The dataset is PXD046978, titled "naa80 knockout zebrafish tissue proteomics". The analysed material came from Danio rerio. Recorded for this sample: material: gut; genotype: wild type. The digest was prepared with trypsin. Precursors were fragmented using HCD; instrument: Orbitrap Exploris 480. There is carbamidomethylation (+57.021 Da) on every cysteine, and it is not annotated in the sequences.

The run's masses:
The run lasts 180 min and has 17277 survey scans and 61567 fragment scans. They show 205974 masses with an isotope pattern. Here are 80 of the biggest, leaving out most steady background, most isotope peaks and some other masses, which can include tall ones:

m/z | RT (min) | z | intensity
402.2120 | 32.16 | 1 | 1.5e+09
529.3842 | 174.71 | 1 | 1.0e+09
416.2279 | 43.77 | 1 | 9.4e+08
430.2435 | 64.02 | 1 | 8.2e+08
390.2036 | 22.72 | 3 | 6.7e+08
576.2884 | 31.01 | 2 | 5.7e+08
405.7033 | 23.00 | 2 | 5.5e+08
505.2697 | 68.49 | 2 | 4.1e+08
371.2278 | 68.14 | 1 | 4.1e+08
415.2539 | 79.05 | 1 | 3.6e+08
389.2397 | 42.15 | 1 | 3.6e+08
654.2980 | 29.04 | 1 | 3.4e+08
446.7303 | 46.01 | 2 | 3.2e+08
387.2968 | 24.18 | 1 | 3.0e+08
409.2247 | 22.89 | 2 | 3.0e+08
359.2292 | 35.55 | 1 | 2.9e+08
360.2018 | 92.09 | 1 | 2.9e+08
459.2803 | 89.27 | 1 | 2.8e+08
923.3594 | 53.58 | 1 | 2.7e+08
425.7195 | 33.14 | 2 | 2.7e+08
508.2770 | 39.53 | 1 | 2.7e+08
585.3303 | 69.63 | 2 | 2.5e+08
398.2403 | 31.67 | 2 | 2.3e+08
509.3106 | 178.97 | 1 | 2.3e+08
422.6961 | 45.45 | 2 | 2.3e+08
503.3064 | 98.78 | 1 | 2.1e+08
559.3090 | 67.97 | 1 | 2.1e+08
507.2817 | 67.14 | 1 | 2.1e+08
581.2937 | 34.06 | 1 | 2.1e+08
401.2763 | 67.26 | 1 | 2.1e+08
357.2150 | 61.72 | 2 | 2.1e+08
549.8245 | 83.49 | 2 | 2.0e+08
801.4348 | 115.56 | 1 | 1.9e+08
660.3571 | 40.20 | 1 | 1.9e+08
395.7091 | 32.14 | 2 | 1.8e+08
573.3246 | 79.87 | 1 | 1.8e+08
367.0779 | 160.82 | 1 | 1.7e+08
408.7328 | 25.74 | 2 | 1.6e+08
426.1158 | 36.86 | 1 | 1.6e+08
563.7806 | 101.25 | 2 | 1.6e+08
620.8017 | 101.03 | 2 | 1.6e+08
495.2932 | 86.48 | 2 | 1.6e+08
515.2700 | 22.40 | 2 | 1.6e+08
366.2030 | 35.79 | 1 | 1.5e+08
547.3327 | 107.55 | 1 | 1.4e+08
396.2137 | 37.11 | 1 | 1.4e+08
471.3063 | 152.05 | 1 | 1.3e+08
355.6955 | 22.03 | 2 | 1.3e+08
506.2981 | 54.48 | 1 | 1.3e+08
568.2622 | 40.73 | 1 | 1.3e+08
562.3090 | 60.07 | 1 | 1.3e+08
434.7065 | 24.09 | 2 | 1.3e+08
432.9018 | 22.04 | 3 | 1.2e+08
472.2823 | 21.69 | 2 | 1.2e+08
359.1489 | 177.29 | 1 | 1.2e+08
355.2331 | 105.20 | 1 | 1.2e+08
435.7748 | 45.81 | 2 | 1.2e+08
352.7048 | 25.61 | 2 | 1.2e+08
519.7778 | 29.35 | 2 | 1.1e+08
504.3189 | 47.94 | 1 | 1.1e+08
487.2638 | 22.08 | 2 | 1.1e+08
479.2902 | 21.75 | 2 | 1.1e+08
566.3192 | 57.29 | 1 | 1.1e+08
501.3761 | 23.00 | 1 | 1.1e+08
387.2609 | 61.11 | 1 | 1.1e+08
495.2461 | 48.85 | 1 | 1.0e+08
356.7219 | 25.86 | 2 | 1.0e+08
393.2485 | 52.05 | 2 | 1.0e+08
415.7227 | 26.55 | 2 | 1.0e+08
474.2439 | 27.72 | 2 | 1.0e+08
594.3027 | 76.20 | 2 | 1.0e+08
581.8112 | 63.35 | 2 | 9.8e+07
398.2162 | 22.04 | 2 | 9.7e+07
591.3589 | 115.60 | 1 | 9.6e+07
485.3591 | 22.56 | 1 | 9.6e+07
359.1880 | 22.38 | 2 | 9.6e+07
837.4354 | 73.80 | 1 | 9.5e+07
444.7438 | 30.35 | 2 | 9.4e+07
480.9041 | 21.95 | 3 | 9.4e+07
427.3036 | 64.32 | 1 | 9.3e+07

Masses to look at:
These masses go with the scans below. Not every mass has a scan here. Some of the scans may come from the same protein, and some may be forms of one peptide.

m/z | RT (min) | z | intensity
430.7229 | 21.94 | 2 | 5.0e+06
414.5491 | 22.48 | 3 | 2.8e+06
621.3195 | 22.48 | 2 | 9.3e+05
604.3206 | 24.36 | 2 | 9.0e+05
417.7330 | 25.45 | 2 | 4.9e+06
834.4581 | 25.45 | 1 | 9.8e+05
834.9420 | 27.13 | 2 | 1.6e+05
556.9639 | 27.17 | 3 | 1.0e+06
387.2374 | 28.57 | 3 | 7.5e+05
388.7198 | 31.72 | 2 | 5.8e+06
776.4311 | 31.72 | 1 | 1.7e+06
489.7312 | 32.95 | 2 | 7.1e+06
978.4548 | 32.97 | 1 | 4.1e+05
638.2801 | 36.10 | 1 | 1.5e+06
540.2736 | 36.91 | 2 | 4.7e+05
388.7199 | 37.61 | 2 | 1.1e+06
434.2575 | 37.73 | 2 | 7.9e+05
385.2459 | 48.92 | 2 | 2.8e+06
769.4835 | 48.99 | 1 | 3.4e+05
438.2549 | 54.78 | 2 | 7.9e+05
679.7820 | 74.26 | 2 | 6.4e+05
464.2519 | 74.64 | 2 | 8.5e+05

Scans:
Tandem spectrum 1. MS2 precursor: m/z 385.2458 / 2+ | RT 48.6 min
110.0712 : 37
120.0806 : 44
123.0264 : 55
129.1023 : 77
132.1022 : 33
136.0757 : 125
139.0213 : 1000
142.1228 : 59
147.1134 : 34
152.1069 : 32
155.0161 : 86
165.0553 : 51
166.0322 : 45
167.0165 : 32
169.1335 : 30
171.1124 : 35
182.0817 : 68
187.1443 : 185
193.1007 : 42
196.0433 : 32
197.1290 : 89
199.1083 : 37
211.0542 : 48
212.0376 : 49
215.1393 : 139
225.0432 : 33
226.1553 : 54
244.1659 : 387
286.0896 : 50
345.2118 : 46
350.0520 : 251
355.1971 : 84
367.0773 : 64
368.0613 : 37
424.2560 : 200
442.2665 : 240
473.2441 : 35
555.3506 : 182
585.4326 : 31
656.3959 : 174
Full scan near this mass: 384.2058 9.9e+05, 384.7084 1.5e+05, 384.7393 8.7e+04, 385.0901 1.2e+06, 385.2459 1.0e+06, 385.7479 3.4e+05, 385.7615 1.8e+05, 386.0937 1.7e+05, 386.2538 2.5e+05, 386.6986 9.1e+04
Hits: {"LTIPTPK": "99%"}
Fragment assignments: 129.1023 is y1-H2O | 147.1134 is y1 | 187.1443 is a2 | 197.1290 is b2-H2O | 215.1393 is b2 | 226.1553 is y2-H2O | 244.1659 is y2 | 345.2118 is y3 | 424.2560 is y4-H2O | 442.2665 is y4 | 555.3506 is y5 | 656.3959 is y6

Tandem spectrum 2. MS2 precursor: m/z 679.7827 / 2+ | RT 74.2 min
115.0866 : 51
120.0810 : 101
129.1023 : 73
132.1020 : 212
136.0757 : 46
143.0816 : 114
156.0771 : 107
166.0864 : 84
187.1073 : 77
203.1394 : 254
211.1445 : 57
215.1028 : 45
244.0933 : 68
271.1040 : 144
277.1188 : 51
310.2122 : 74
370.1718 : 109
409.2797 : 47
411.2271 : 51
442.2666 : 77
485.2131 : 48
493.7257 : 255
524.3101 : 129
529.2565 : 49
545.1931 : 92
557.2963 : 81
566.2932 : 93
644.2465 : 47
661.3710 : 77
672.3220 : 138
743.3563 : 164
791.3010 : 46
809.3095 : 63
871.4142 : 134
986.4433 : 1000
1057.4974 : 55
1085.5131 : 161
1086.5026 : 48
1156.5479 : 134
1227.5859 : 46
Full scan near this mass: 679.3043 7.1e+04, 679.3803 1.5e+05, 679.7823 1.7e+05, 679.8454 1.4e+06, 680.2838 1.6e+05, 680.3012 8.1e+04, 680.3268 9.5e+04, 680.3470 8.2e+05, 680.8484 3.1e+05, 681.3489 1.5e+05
Hits: {"EHDYYTPTGEF": "80%"}
Fragment assignments: 120.0810 is F immonium | 136.0757 is Y immonium | 166.0864 is y1 | 277.1188 is y2-H2O | 545.1931 is b4 | 791.3010 is b6-H2O | 809.3095 is b6

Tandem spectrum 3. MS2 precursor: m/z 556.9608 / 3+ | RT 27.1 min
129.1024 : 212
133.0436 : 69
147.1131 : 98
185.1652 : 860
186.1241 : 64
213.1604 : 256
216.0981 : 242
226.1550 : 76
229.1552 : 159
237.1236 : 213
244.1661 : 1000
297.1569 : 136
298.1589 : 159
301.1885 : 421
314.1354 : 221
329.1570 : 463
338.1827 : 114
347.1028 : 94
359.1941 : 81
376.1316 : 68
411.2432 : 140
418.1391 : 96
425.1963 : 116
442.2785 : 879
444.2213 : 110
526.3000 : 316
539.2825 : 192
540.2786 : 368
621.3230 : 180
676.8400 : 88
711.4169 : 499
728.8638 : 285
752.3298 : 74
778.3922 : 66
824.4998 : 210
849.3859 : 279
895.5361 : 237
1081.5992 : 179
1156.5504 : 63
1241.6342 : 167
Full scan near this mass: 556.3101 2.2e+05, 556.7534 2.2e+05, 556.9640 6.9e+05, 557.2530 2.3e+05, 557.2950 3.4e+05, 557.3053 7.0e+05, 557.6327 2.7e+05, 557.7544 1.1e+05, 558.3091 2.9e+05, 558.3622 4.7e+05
Hits: {"IVSQCGEAIGKPQPGK": "90%"}
Fragment assignments: 129.1024 is y1-H2O | 133.0436 is C(cam) immonium | 147.1131 is y1 | 185.1652 is a2 | 186.1241 is y2-H2O | 213.1604 is b2 | 216.0981 is int(SQ) | 226.1550 is int(KP) | 301.1885 is y3 | 347.1028 is int(CGE) | 376.1316 is int(SQC) | 418.1391 is int(CGEA) | 526.3000 is y5 | 621.3230 is y12++ | 676.8400 is y13-NH3++ | 711.4169 is y7 | 728.8638 is y14++ | 778.3922 is y15++ | 824.4998 is y8 | 895.5361 is y9 | 1081.5992 is y11 | 1241.6342 is y12

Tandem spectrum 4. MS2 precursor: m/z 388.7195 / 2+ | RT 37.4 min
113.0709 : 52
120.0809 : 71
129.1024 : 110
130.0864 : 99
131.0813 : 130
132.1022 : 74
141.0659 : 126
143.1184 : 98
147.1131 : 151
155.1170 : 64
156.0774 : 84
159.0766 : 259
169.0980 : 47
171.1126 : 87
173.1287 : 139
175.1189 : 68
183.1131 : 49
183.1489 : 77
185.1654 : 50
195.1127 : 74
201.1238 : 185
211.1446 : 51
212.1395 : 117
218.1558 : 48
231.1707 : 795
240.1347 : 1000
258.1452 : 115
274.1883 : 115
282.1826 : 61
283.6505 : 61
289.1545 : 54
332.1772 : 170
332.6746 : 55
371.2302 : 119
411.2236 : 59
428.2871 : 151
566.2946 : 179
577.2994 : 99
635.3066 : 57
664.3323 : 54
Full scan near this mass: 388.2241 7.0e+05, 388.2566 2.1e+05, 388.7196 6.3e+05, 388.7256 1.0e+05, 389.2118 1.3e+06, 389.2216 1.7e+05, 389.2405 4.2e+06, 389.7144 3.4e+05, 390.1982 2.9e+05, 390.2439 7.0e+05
Hits: not identified

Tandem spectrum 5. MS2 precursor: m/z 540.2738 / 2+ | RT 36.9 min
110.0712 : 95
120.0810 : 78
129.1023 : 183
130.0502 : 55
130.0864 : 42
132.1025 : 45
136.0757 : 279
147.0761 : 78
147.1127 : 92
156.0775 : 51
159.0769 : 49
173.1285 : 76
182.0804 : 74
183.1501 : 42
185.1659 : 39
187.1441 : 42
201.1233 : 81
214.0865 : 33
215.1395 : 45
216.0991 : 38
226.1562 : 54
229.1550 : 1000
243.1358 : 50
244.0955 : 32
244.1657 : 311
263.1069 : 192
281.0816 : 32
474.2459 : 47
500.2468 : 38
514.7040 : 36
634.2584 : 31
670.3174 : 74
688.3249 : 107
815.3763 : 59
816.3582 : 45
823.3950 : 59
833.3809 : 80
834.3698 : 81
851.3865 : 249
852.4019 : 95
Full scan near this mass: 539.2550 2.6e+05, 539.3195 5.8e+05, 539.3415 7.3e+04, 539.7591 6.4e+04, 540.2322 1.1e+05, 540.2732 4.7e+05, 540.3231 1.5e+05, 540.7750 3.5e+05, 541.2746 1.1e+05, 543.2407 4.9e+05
Hits: {"KQQDSTYPI": "99%"}
Fragment assignments: 132.1025 is y1 | 136.0757 is Y immonium | 229.1550 is y2 | 500.2468 is b4 | 670.3174 is b6-H2O | 688.3249 is b6 | 823.3950 is y7 | 833.3809 is b7-H2O | 834.3698 is b7-NH3 | 851.3865 is b7

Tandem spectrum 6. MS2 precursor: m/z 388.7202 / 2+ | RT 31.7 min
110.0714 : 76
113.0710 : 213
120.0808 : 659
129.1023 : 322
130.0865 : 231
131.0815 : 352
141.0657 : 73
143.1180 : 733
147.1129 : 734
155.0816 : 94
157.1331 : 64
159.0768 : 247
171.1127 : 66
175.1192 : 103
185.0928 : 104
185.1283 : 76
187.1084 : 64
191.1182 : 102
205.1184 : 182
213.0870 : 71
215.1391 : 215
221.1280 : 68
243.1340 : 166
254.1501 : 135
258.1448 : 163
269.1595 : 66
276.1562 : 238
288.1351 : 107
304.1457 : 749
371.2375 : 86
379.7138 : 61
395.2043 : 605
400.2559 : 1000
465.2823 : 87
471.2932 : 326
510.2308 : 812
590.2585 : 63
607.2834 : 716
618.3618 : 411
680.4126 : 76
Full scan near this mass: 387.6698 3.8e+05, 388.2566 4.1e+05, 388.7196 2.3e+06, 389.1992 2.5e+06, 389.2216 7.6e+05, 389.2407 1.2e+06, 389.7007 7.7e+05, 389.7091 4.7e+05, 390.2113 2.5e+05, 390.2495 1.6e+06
Hits: {"GTFAPGVK": "99%"}
Fragment assignments: 120.0808 is F immonium | 129.1023 is y1-H2O | 130.0865 is y1-NH3 | 131.0815 is a2 | 141.0657 is b2-H2O | 147.1129 is y1 | 159.0768 is b2 | 254.1501 is int(PGV) | 288.1351 is b3-H2O | 379.7138 is precursor-H2O++ | 400.2559 is y4 | 471.2932 is y5 | 618.3618 is y6

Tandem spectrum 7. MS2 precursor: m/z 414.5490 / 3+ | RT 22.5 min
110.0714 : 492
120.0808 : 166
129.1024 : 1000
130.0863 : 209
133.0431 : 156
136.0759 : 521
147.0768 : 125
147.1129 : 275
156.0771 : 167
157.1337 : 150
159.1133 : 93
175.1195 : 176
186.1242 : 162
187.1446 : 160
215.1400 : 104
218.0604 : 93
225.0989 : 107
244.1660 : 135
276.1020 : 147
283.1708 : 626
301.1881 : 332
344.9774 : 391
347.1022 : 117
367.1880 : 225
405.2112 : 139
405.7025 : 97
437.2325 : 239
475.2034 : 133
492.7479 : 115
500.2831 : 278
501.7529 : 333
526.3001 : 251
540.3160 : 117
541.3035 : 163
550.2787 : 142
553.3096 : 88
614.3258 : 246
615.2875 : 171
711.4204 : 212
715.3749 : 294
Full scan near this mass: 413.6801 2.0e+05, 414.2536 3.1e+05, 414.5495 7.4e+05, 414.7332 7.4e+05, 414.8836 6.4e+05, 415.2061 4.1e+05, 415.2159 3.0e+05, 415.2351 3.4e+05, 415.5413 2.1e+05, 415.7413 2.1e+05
Compared with scan 3, the neutral mass is about 427.24 Da lighter. Shared peaks include scan 3's y1, y3, y5 and y7.
Hits: {"CGEAIGKPQPGK": "99%"}
Fragment assignments: 129.1024 is y1-H2O | 130.0863 is y1-NH3 | 133.0431 is a1 | 147.1129 is y1 | 186.1242 is y2-H2O | 218.0604 is b2 | 301.1881 is y3 | 347.1022 is b3 | 526.3001 is y5 | 541.3035 is y11++ | 711.4204 is y7

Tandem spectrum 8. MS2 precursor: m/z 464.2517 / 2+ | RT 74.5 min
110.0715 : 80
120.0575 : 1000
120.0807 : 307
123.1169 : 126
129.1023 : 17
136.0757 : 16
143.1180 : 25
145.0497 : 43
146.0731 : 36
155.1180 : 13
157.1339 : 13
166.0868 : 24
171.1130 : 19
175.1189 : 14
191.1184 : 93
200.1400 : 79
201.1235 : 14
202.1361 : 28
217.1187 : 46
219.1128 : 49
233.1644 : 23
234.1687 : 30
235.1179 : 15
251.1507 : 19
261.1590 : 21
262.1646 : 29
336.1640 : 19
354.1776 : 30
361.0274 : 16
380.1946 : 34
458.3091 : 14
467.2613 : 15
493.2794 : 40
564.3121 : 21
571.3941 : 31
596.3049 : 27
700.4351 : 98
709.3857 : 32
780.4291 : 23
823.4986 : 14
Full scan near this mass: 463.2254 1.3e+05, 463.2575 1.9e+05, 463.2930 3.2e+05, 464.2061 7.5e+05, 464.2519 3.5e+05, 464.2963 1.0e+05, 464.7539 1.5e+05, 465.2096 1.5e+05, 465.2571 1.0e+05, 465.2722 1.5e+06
Hits: {"FAIEIHPT": "95%"}
Fragment assignments: 110.0715 is H immonium | 120.0807 is F immonium | 191.1184 is a2 | 217.1187 is y2 | 219.1128 is b2 | 336.1640 is y3-H2O | 354.1776 is y3 | 380.1946 is int(EIH) | 467.2613 is y4 | 493.2794 is int(IEIH) | 596.3049 is y5 | 709.3857 is y6 | 780.4291 is y7

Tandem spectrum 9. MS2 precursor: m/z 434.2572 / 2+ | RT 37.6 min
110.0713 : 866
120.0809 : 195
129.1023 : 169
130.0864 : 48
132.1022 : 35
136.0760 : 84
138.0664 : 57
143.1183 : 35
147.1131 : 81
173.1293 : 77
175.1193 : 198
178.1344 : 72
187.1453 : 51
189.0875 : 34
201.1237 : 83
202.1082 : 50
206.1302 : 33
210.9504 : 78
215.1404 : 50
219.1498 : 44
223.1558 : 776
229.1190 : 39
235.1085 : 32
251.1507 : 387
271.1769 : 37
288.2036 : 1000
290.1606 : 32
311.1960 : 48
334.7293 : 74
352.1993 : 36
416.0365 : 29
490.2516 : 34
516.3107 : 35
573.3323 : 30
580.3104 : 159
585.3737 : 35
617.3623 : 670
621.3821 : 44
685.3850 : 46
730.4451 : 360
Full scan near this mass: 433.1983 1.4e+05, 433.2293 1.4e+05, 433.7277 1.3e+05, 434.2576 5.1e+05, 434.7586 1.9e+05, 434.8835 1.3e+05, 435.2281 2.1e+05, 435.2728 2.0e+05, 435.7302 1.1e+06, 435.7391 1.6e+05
Hits: {"HITIDIR": "95%"}
Fragment assignments: 110.0713 is H immonium | 175.1193 is y1 | 187.1453 is int(IT-CO) | 201.1237 is int(ID-CO) | 215.1404 is int(IT) | 223.1558 is a2 | 229.1190 is int(ID) | 251.1507 is b2 | 271.1769 is y2-NH3 | 288.2036 is y2 | 352.1993 is b3 | 516.3107 is y4 | 580.3104 is b5 | 617.3623 is y5 | 730.4451 is y6

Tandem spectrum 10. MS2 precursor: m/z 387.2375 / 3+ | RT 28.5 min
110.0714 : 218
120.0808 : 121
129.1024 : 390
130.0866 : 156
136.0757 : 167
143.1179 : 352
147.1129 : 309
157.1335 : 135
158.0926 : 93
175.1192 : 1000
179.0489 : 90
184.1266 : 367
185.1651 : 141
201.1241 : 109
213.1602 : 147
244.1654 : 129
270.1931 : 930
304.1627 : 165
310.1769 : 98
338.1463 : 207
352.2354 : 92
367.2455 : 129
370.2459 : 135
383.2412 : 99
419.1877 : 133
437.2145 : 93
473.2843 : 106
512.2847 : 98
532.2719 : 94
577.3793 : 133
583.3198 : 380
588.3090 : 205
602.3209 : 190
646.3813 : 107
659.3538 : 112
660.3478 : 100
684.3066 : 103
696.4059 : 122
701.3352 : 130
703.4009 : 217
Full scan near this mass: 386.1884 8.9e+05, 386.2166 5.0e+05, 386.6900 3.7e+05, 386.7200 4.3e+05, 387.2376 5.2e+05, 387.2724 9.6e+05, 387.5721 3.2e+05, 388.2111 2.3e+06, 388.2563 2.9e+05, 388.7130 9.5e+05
Hits: {"RIPPLAEHVK": "99%"}
Fragment assignments: 110.0714 is H immonium | 129.1024 is y1-H2O | 130.0866 is y1-NH3 | 147.1129 is y1 | 175.1192 is b3-H2O++ | 184.1266 is b3++ | 270.1931 is b2 | 338.1463 is int(AEH) | 367.2455 is b3 | 383.2412 is y3 | 437.2145 is int(AEHV) | 512.2847 is y4 | 577.3793 is b5 | 583.3198 is y5 | 696.4059 is y6

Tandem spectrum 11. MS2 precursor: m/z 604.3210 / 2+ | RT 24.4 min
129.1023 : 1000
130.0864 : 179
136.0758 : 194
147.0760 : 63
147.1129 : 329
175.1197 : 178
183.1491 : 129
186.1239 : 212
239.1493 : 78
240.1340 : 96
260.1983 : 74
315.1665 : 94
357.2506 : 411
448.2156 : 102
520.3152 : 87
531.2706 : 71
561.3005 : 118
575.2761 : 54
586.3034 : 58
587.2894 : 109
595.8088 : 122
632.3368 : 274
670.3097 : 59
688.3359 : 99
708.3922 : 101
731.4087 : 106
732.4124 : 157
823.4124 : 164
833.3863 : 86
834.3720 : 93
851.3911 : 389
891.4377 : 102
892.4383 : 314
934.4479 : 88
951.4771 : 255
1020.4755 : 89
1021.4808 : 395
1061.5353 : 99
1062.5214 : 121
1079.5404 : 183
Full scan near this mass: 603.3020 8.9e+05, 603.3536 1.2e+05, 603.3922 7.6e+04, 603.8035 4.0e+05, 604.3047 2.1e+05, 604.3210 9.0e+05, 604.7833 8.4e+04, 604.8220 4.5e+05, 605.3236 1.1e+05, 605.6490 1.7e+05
Relative to scan 5, this peptide measures about 128.09 Da heavier. The peaks in common include scan 5's b6 and b7. Shifted by that mass: scan 5's y1 to 260.1983 (y2 here), y2 to 357.2506 (y3 here), y7 to 951.4771 (y8 here).
Hits: {"KQQDSTYPIK": "99%"}
Fragment assignments: 129.1023 is y1-H2O | 130.0864 is y1-NH3 | 136.0758 is Y immonium | 147.1129 is y1 | 239.1493 is b2-H2O | 240.1340 is b2-NH3 | 260.1983 is y2 | 357.2506 is y3 | 520.3152 is y4 | 531.2706 is b9++ | 587.2894 is b5 | 595.8088 is precursor-NH3++ | 670.3097 is b6-H2O | 688.3359 is b6 | 708.3922 is y6 | 823.4124 is y7 | 833.3863 is b7-H2O | 834.3720 is b7-NH3 | 851.3911 is b7 | 934.4479 is y8-NH3 | 951.4771 is y8 | 1061.5353 is b9 | 1062.5214 is y9-NH3 | 1079.5404 is y9
Probably mixed in: GKECVAIASDR (2+), giving 175.1197 is y1 | 186.1239 is b2 | 315.1665 is b3 | 448.2156 is y4 | 561.3005 is y5 | 632.3368 is y6 | 731.4087 is y7 | 891.4377 is y8 | 1020.4755 is y9

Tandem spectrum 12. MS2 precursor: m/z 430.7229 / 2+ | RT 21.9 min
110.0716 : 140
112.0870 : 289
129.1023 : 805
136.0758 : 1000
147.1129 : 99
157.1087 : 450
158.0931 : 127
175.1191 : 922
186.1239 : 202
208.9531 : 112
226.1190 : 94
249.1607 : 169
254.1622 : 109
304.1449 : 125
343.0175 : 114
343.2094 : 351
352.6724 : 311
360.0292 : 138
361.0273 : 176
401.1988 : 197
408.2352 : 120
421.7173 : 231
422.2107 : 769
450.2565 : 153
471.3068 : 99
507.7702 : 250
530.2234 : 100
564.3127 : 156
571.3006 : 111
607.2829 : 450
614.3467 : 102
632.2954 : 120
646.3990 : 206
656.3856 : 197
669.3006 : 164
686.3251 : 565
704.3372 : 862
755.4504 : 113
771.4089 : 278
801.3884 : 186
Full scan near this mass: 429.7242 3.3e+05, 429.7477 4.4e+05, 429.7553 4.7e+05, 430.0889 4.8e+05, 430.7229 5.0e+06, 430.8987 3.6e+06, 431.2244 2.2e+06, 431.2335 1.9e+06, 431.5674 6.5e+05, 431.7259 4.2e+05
Hits: {"RPPGYDR": "98%"}
Fragment assignments: 112.0870 is R-NH3 immonium | 136.0758 is Y immonium | 157.1087 is y1-H2O | 158.0931 is y1-NH3 | 175.1191 is y1 | 254.1622 is b2 | 304.1449 is y5++ | 352.6724 is y6++ | 408.2352 is b4 | 421.7173 is precursor-H2O++ | 422.2107 is precursor-NH3++ | 530.2234 is int(PPGYD) | 571.3006 is b5 | 607.2829 is y5 | 669.3006 is b6-NH3 | 686.3251 is b6 | 704.3372 is y6

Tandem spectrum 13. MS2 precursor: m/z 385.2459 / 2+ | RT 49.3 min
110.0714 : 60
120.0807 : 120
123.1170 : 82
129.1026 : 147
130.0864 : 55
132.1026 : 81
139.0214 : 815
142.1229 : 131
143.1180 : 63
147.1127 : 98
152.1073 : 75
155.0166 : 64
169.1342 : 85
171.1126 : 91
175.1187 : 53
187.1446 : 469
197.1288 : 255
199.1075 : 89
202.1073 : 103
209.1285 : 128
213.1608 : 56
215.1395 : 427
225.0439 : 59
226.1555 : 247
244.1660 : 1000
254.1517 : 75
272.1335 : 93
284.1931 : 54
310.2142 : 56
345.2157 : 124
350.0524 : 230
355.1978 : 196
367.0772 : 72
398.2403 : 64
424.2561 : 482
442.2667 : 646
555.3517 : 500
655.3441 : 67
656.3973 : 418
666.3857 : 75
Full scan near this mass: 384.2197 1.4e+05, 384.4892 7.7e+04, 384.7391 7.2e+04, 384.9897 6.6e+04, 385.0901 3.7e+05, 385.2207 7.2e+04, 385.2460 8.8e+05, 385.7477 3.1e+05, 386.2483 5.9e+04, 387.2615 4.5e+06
Same precursor as scan 1. The peaks in common include scan 1's b2, y1, y2, y3, y4, y5 and y6.
Hits: {"LTIPTPK": "99%"}
Fragment assignments: 129.1026 is y1-H2O | 130.0864 is y1-NH3 | 147.1127 is y1 | 171.1126 is int(PT-CO) | 187.1446 is a2 | 197.1288 is b2-H2O | 199.1075 is int(PT) | 215.1395 is b2 | 226.1555 is y2-H2O | 244.1660 is y2 | 310.2142 is b3-H2O | 345.2157 is y3 | 424.2561 is y4-H2O | 442.2667 is y4 | 555.3517 is y5 | 656.3973 is y6

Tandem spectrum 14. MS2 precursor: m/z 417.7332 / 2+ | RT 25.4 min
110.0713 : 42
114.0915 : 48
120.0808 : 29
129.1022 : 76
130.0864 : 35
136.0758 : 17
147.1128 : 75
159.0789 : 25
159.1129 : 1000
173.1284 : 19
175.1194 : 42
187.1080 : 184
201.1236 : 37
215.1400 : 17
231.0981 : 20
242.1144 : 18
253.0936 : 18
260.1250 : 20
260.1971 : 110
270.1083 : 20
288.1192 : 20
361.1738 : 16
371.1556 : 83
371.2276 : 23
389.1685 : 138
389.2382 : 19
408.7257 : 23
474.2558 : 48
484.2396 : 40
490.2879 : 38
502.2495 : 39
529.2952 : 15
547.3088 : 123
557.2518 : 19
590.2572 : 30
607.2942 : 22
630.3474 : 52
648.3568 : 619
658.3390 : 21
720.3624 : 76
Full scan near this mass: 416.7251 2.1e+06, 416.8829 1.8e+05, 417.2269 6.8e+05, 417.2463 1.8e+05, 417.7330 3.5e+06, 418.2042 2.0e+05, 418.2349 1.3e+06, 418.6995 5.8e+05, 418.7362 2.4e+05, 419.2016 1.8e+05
Hits: {"SVTGTEIK": "99%"}
Fragment assignments: 129.1022 is y1-H2O | 130.0864 is y1-NH3 | 147.1128 is y1 | 159.1129 is a2 | 173.1284 is int(VT-CO) | 187.1080 is b2 | 201.1236 is int(VT) | 231.0981 is int(TE) | 242.1144 is int(TGT-H2O) | 260.1250 is int(TGT) | 260.1971 is y2 | 270.1083 is int(GTE-H2O) | 288.1192 is int(GTE) | 371.2276 is y3-H2O | 389.1685 is int(TGTE) | 389.2382 is y3 | 408.7257 is precursor-H2O++ | 490.2879 is y4 | 529.2952 is y5-H2O | 547.3088 is y5 | 557.2518 is b6-H2O | 630.3474 is y6-H2O | 648.3568 is y6

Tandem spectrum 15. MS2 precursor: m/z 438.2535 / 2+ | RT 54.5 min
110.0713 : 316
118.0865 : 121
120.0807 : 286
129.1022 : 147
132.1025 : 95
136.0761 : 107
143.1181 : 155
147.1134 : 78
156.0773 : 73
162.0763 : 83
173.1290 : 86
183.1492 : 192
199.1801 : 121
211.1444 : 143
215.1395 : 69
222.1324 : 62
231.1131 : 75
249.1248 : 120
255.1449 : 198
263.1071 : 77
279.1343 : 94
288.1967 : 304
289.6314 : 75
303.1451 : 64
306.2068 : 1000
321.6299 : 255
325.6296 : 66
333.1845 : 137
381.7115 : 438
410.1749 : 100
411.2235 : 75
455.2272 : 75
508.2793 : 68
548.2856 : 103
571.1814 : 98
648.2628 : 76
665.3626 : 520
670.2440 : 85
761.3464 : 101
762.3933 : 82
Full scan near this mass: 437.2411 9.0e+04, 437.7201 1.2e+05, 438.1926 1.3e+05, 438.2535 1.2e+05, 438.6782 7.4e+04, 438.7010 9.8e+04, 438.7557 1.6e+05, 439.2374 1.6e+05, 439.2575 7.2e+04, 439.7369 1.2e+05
Hits: {"IPPLAEHV": "99%"}
Fragment assignments: 110.0713 is H immonium | 118.0865 is y1 | 183.1492 is a2 | 211.1444 is b2 | 255.1449 is y2 | 333.1845 is y6++ | 381.7115 is y7++ | 411.2235 is int(PLAE) | 455.2272 is y4 | 508.2793 is int(PPLAE) | 548.2856 is int(PLAEH) | 665.3626 is y6

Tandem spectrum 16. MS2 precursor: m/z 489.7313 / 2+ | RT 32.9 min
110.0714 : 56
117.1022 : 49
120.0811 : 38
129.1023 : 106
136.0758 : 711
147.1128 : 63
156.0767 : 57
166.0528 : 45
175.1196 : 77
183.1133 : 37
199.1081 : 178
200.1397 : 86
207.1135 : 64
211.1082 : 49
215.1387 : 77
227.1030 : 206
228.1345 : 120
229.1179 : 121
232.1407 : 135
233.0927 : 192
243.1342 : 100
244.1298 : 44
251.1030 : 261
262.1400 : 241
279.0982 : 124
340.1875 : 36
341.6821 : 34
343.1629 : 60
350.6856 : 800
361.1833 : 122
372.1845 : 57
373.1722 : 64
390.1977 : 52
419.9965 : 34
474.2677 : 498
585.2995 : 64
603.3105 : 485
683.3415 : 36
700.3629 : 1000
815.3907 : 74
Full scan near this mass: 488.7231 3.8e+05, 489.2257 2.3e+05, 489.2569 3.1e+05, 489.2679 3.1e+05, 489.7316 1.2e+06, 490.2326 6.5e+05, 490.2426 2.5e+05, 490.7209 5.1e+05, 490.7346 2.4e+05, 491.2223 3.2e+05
Hits: {"YDPELEGR": "99%"}
Fragment assignments: 136.0758 is Y immonium | 175.1196 is y1 | 199.1081 is int(PE-CO) | 215.1387 is int(EL-CO) | 227.1030 is int(PE) | 232.1407 is y2 | 243.1342 is int(EL) | 251.1030 is a2 | 279.0982 is b2 | 340.1875 is int(PEL) | 341.6821 is y6-H2O++ | 350.6856 is y6++ | 361.1833 is y3 | 474.2677 is y4 | 585.2995 is y5-H2O | 603.3105 is y5 | 683.3415 is y6-NH3 | 700.3629 is y6 | 815.3907 is y7

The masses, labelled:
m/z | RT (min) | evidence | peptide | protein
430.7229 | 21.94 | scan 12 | RPPGYDR | stt3a
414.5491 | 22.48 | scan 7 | CGEAIGKPQPGK | tagln2
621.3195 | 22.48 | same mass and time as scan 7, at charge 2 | CGEAIGKPQPGK | tagln2
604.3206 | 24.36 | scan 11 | KQQDSTYPIK | stt3a
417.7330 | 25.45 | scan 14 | SVTGTEIK | apobb.1
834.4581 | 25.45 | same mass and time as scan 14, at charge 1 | SVTGTEIK | apobb.1
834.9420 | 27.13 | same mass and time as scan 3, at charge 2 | IVSQCGEAIGKPQPGK | tagln2
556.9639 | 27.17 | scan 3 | IVSQCGEAIGKPQPGK | tagln2
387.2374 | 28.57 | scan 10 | RIPPLAEHVK | apobb.1
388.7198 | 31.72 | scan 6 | GTFAPGVK | apobb.1
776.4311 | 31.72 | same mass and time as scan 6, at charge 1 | GTFAPGVK | apobb.1
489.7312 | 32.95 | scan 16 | YDPELEGR | tagln2
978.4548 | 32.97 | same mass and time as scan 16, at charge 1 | YDPELEGR | tagln2
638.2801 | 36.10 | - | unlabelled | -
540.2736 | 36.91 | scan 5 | KQQDSTYPI | stt3a
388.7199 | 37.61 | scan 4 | unlabelled | -
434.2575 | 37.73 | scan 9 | HITIDIR | stt3a
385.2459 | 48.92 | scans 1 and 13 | LTIPTPK | apobb.1
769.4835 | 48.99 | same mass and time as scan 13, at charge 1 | LTIPTPK | apobb.1
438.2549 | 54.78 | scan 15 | IPPLAEHV | apobb.1
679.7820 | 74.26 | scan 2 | EHDYYTPTGEF (uncertain) | stt3a, if the peptide is right
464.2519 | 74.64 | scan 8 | FAIEIHPT | apobb.1

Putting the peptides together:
- Scans 1, 6, 8, 10, 13, 14 and 15: 6 peptides of Apolipoprotein Bb, tandem duplicate 1 isoform X1 (apobb.1, A0A8M2B7H0). These scans cover residues 823-830, 893-899, 913-930 and 969-976 of its 3739 residues.
- Scans 3, 7 and 16: 3 peptides of Transgelin (tagln2, Q6TGT5). These scans cover residues 22-29 and 34-49 of its 201 residues.
- Scans 5, 9, 11 and 12: 4 peptides of Dolichyl-diphosphooligosaccharide--protein glycosyltransferase subunit STT3A (stt3a, Q7ZUY9). These scans cover residues 107-113, 444-453 and 656-662 of its 705 residues. Scan 2 may belong here too.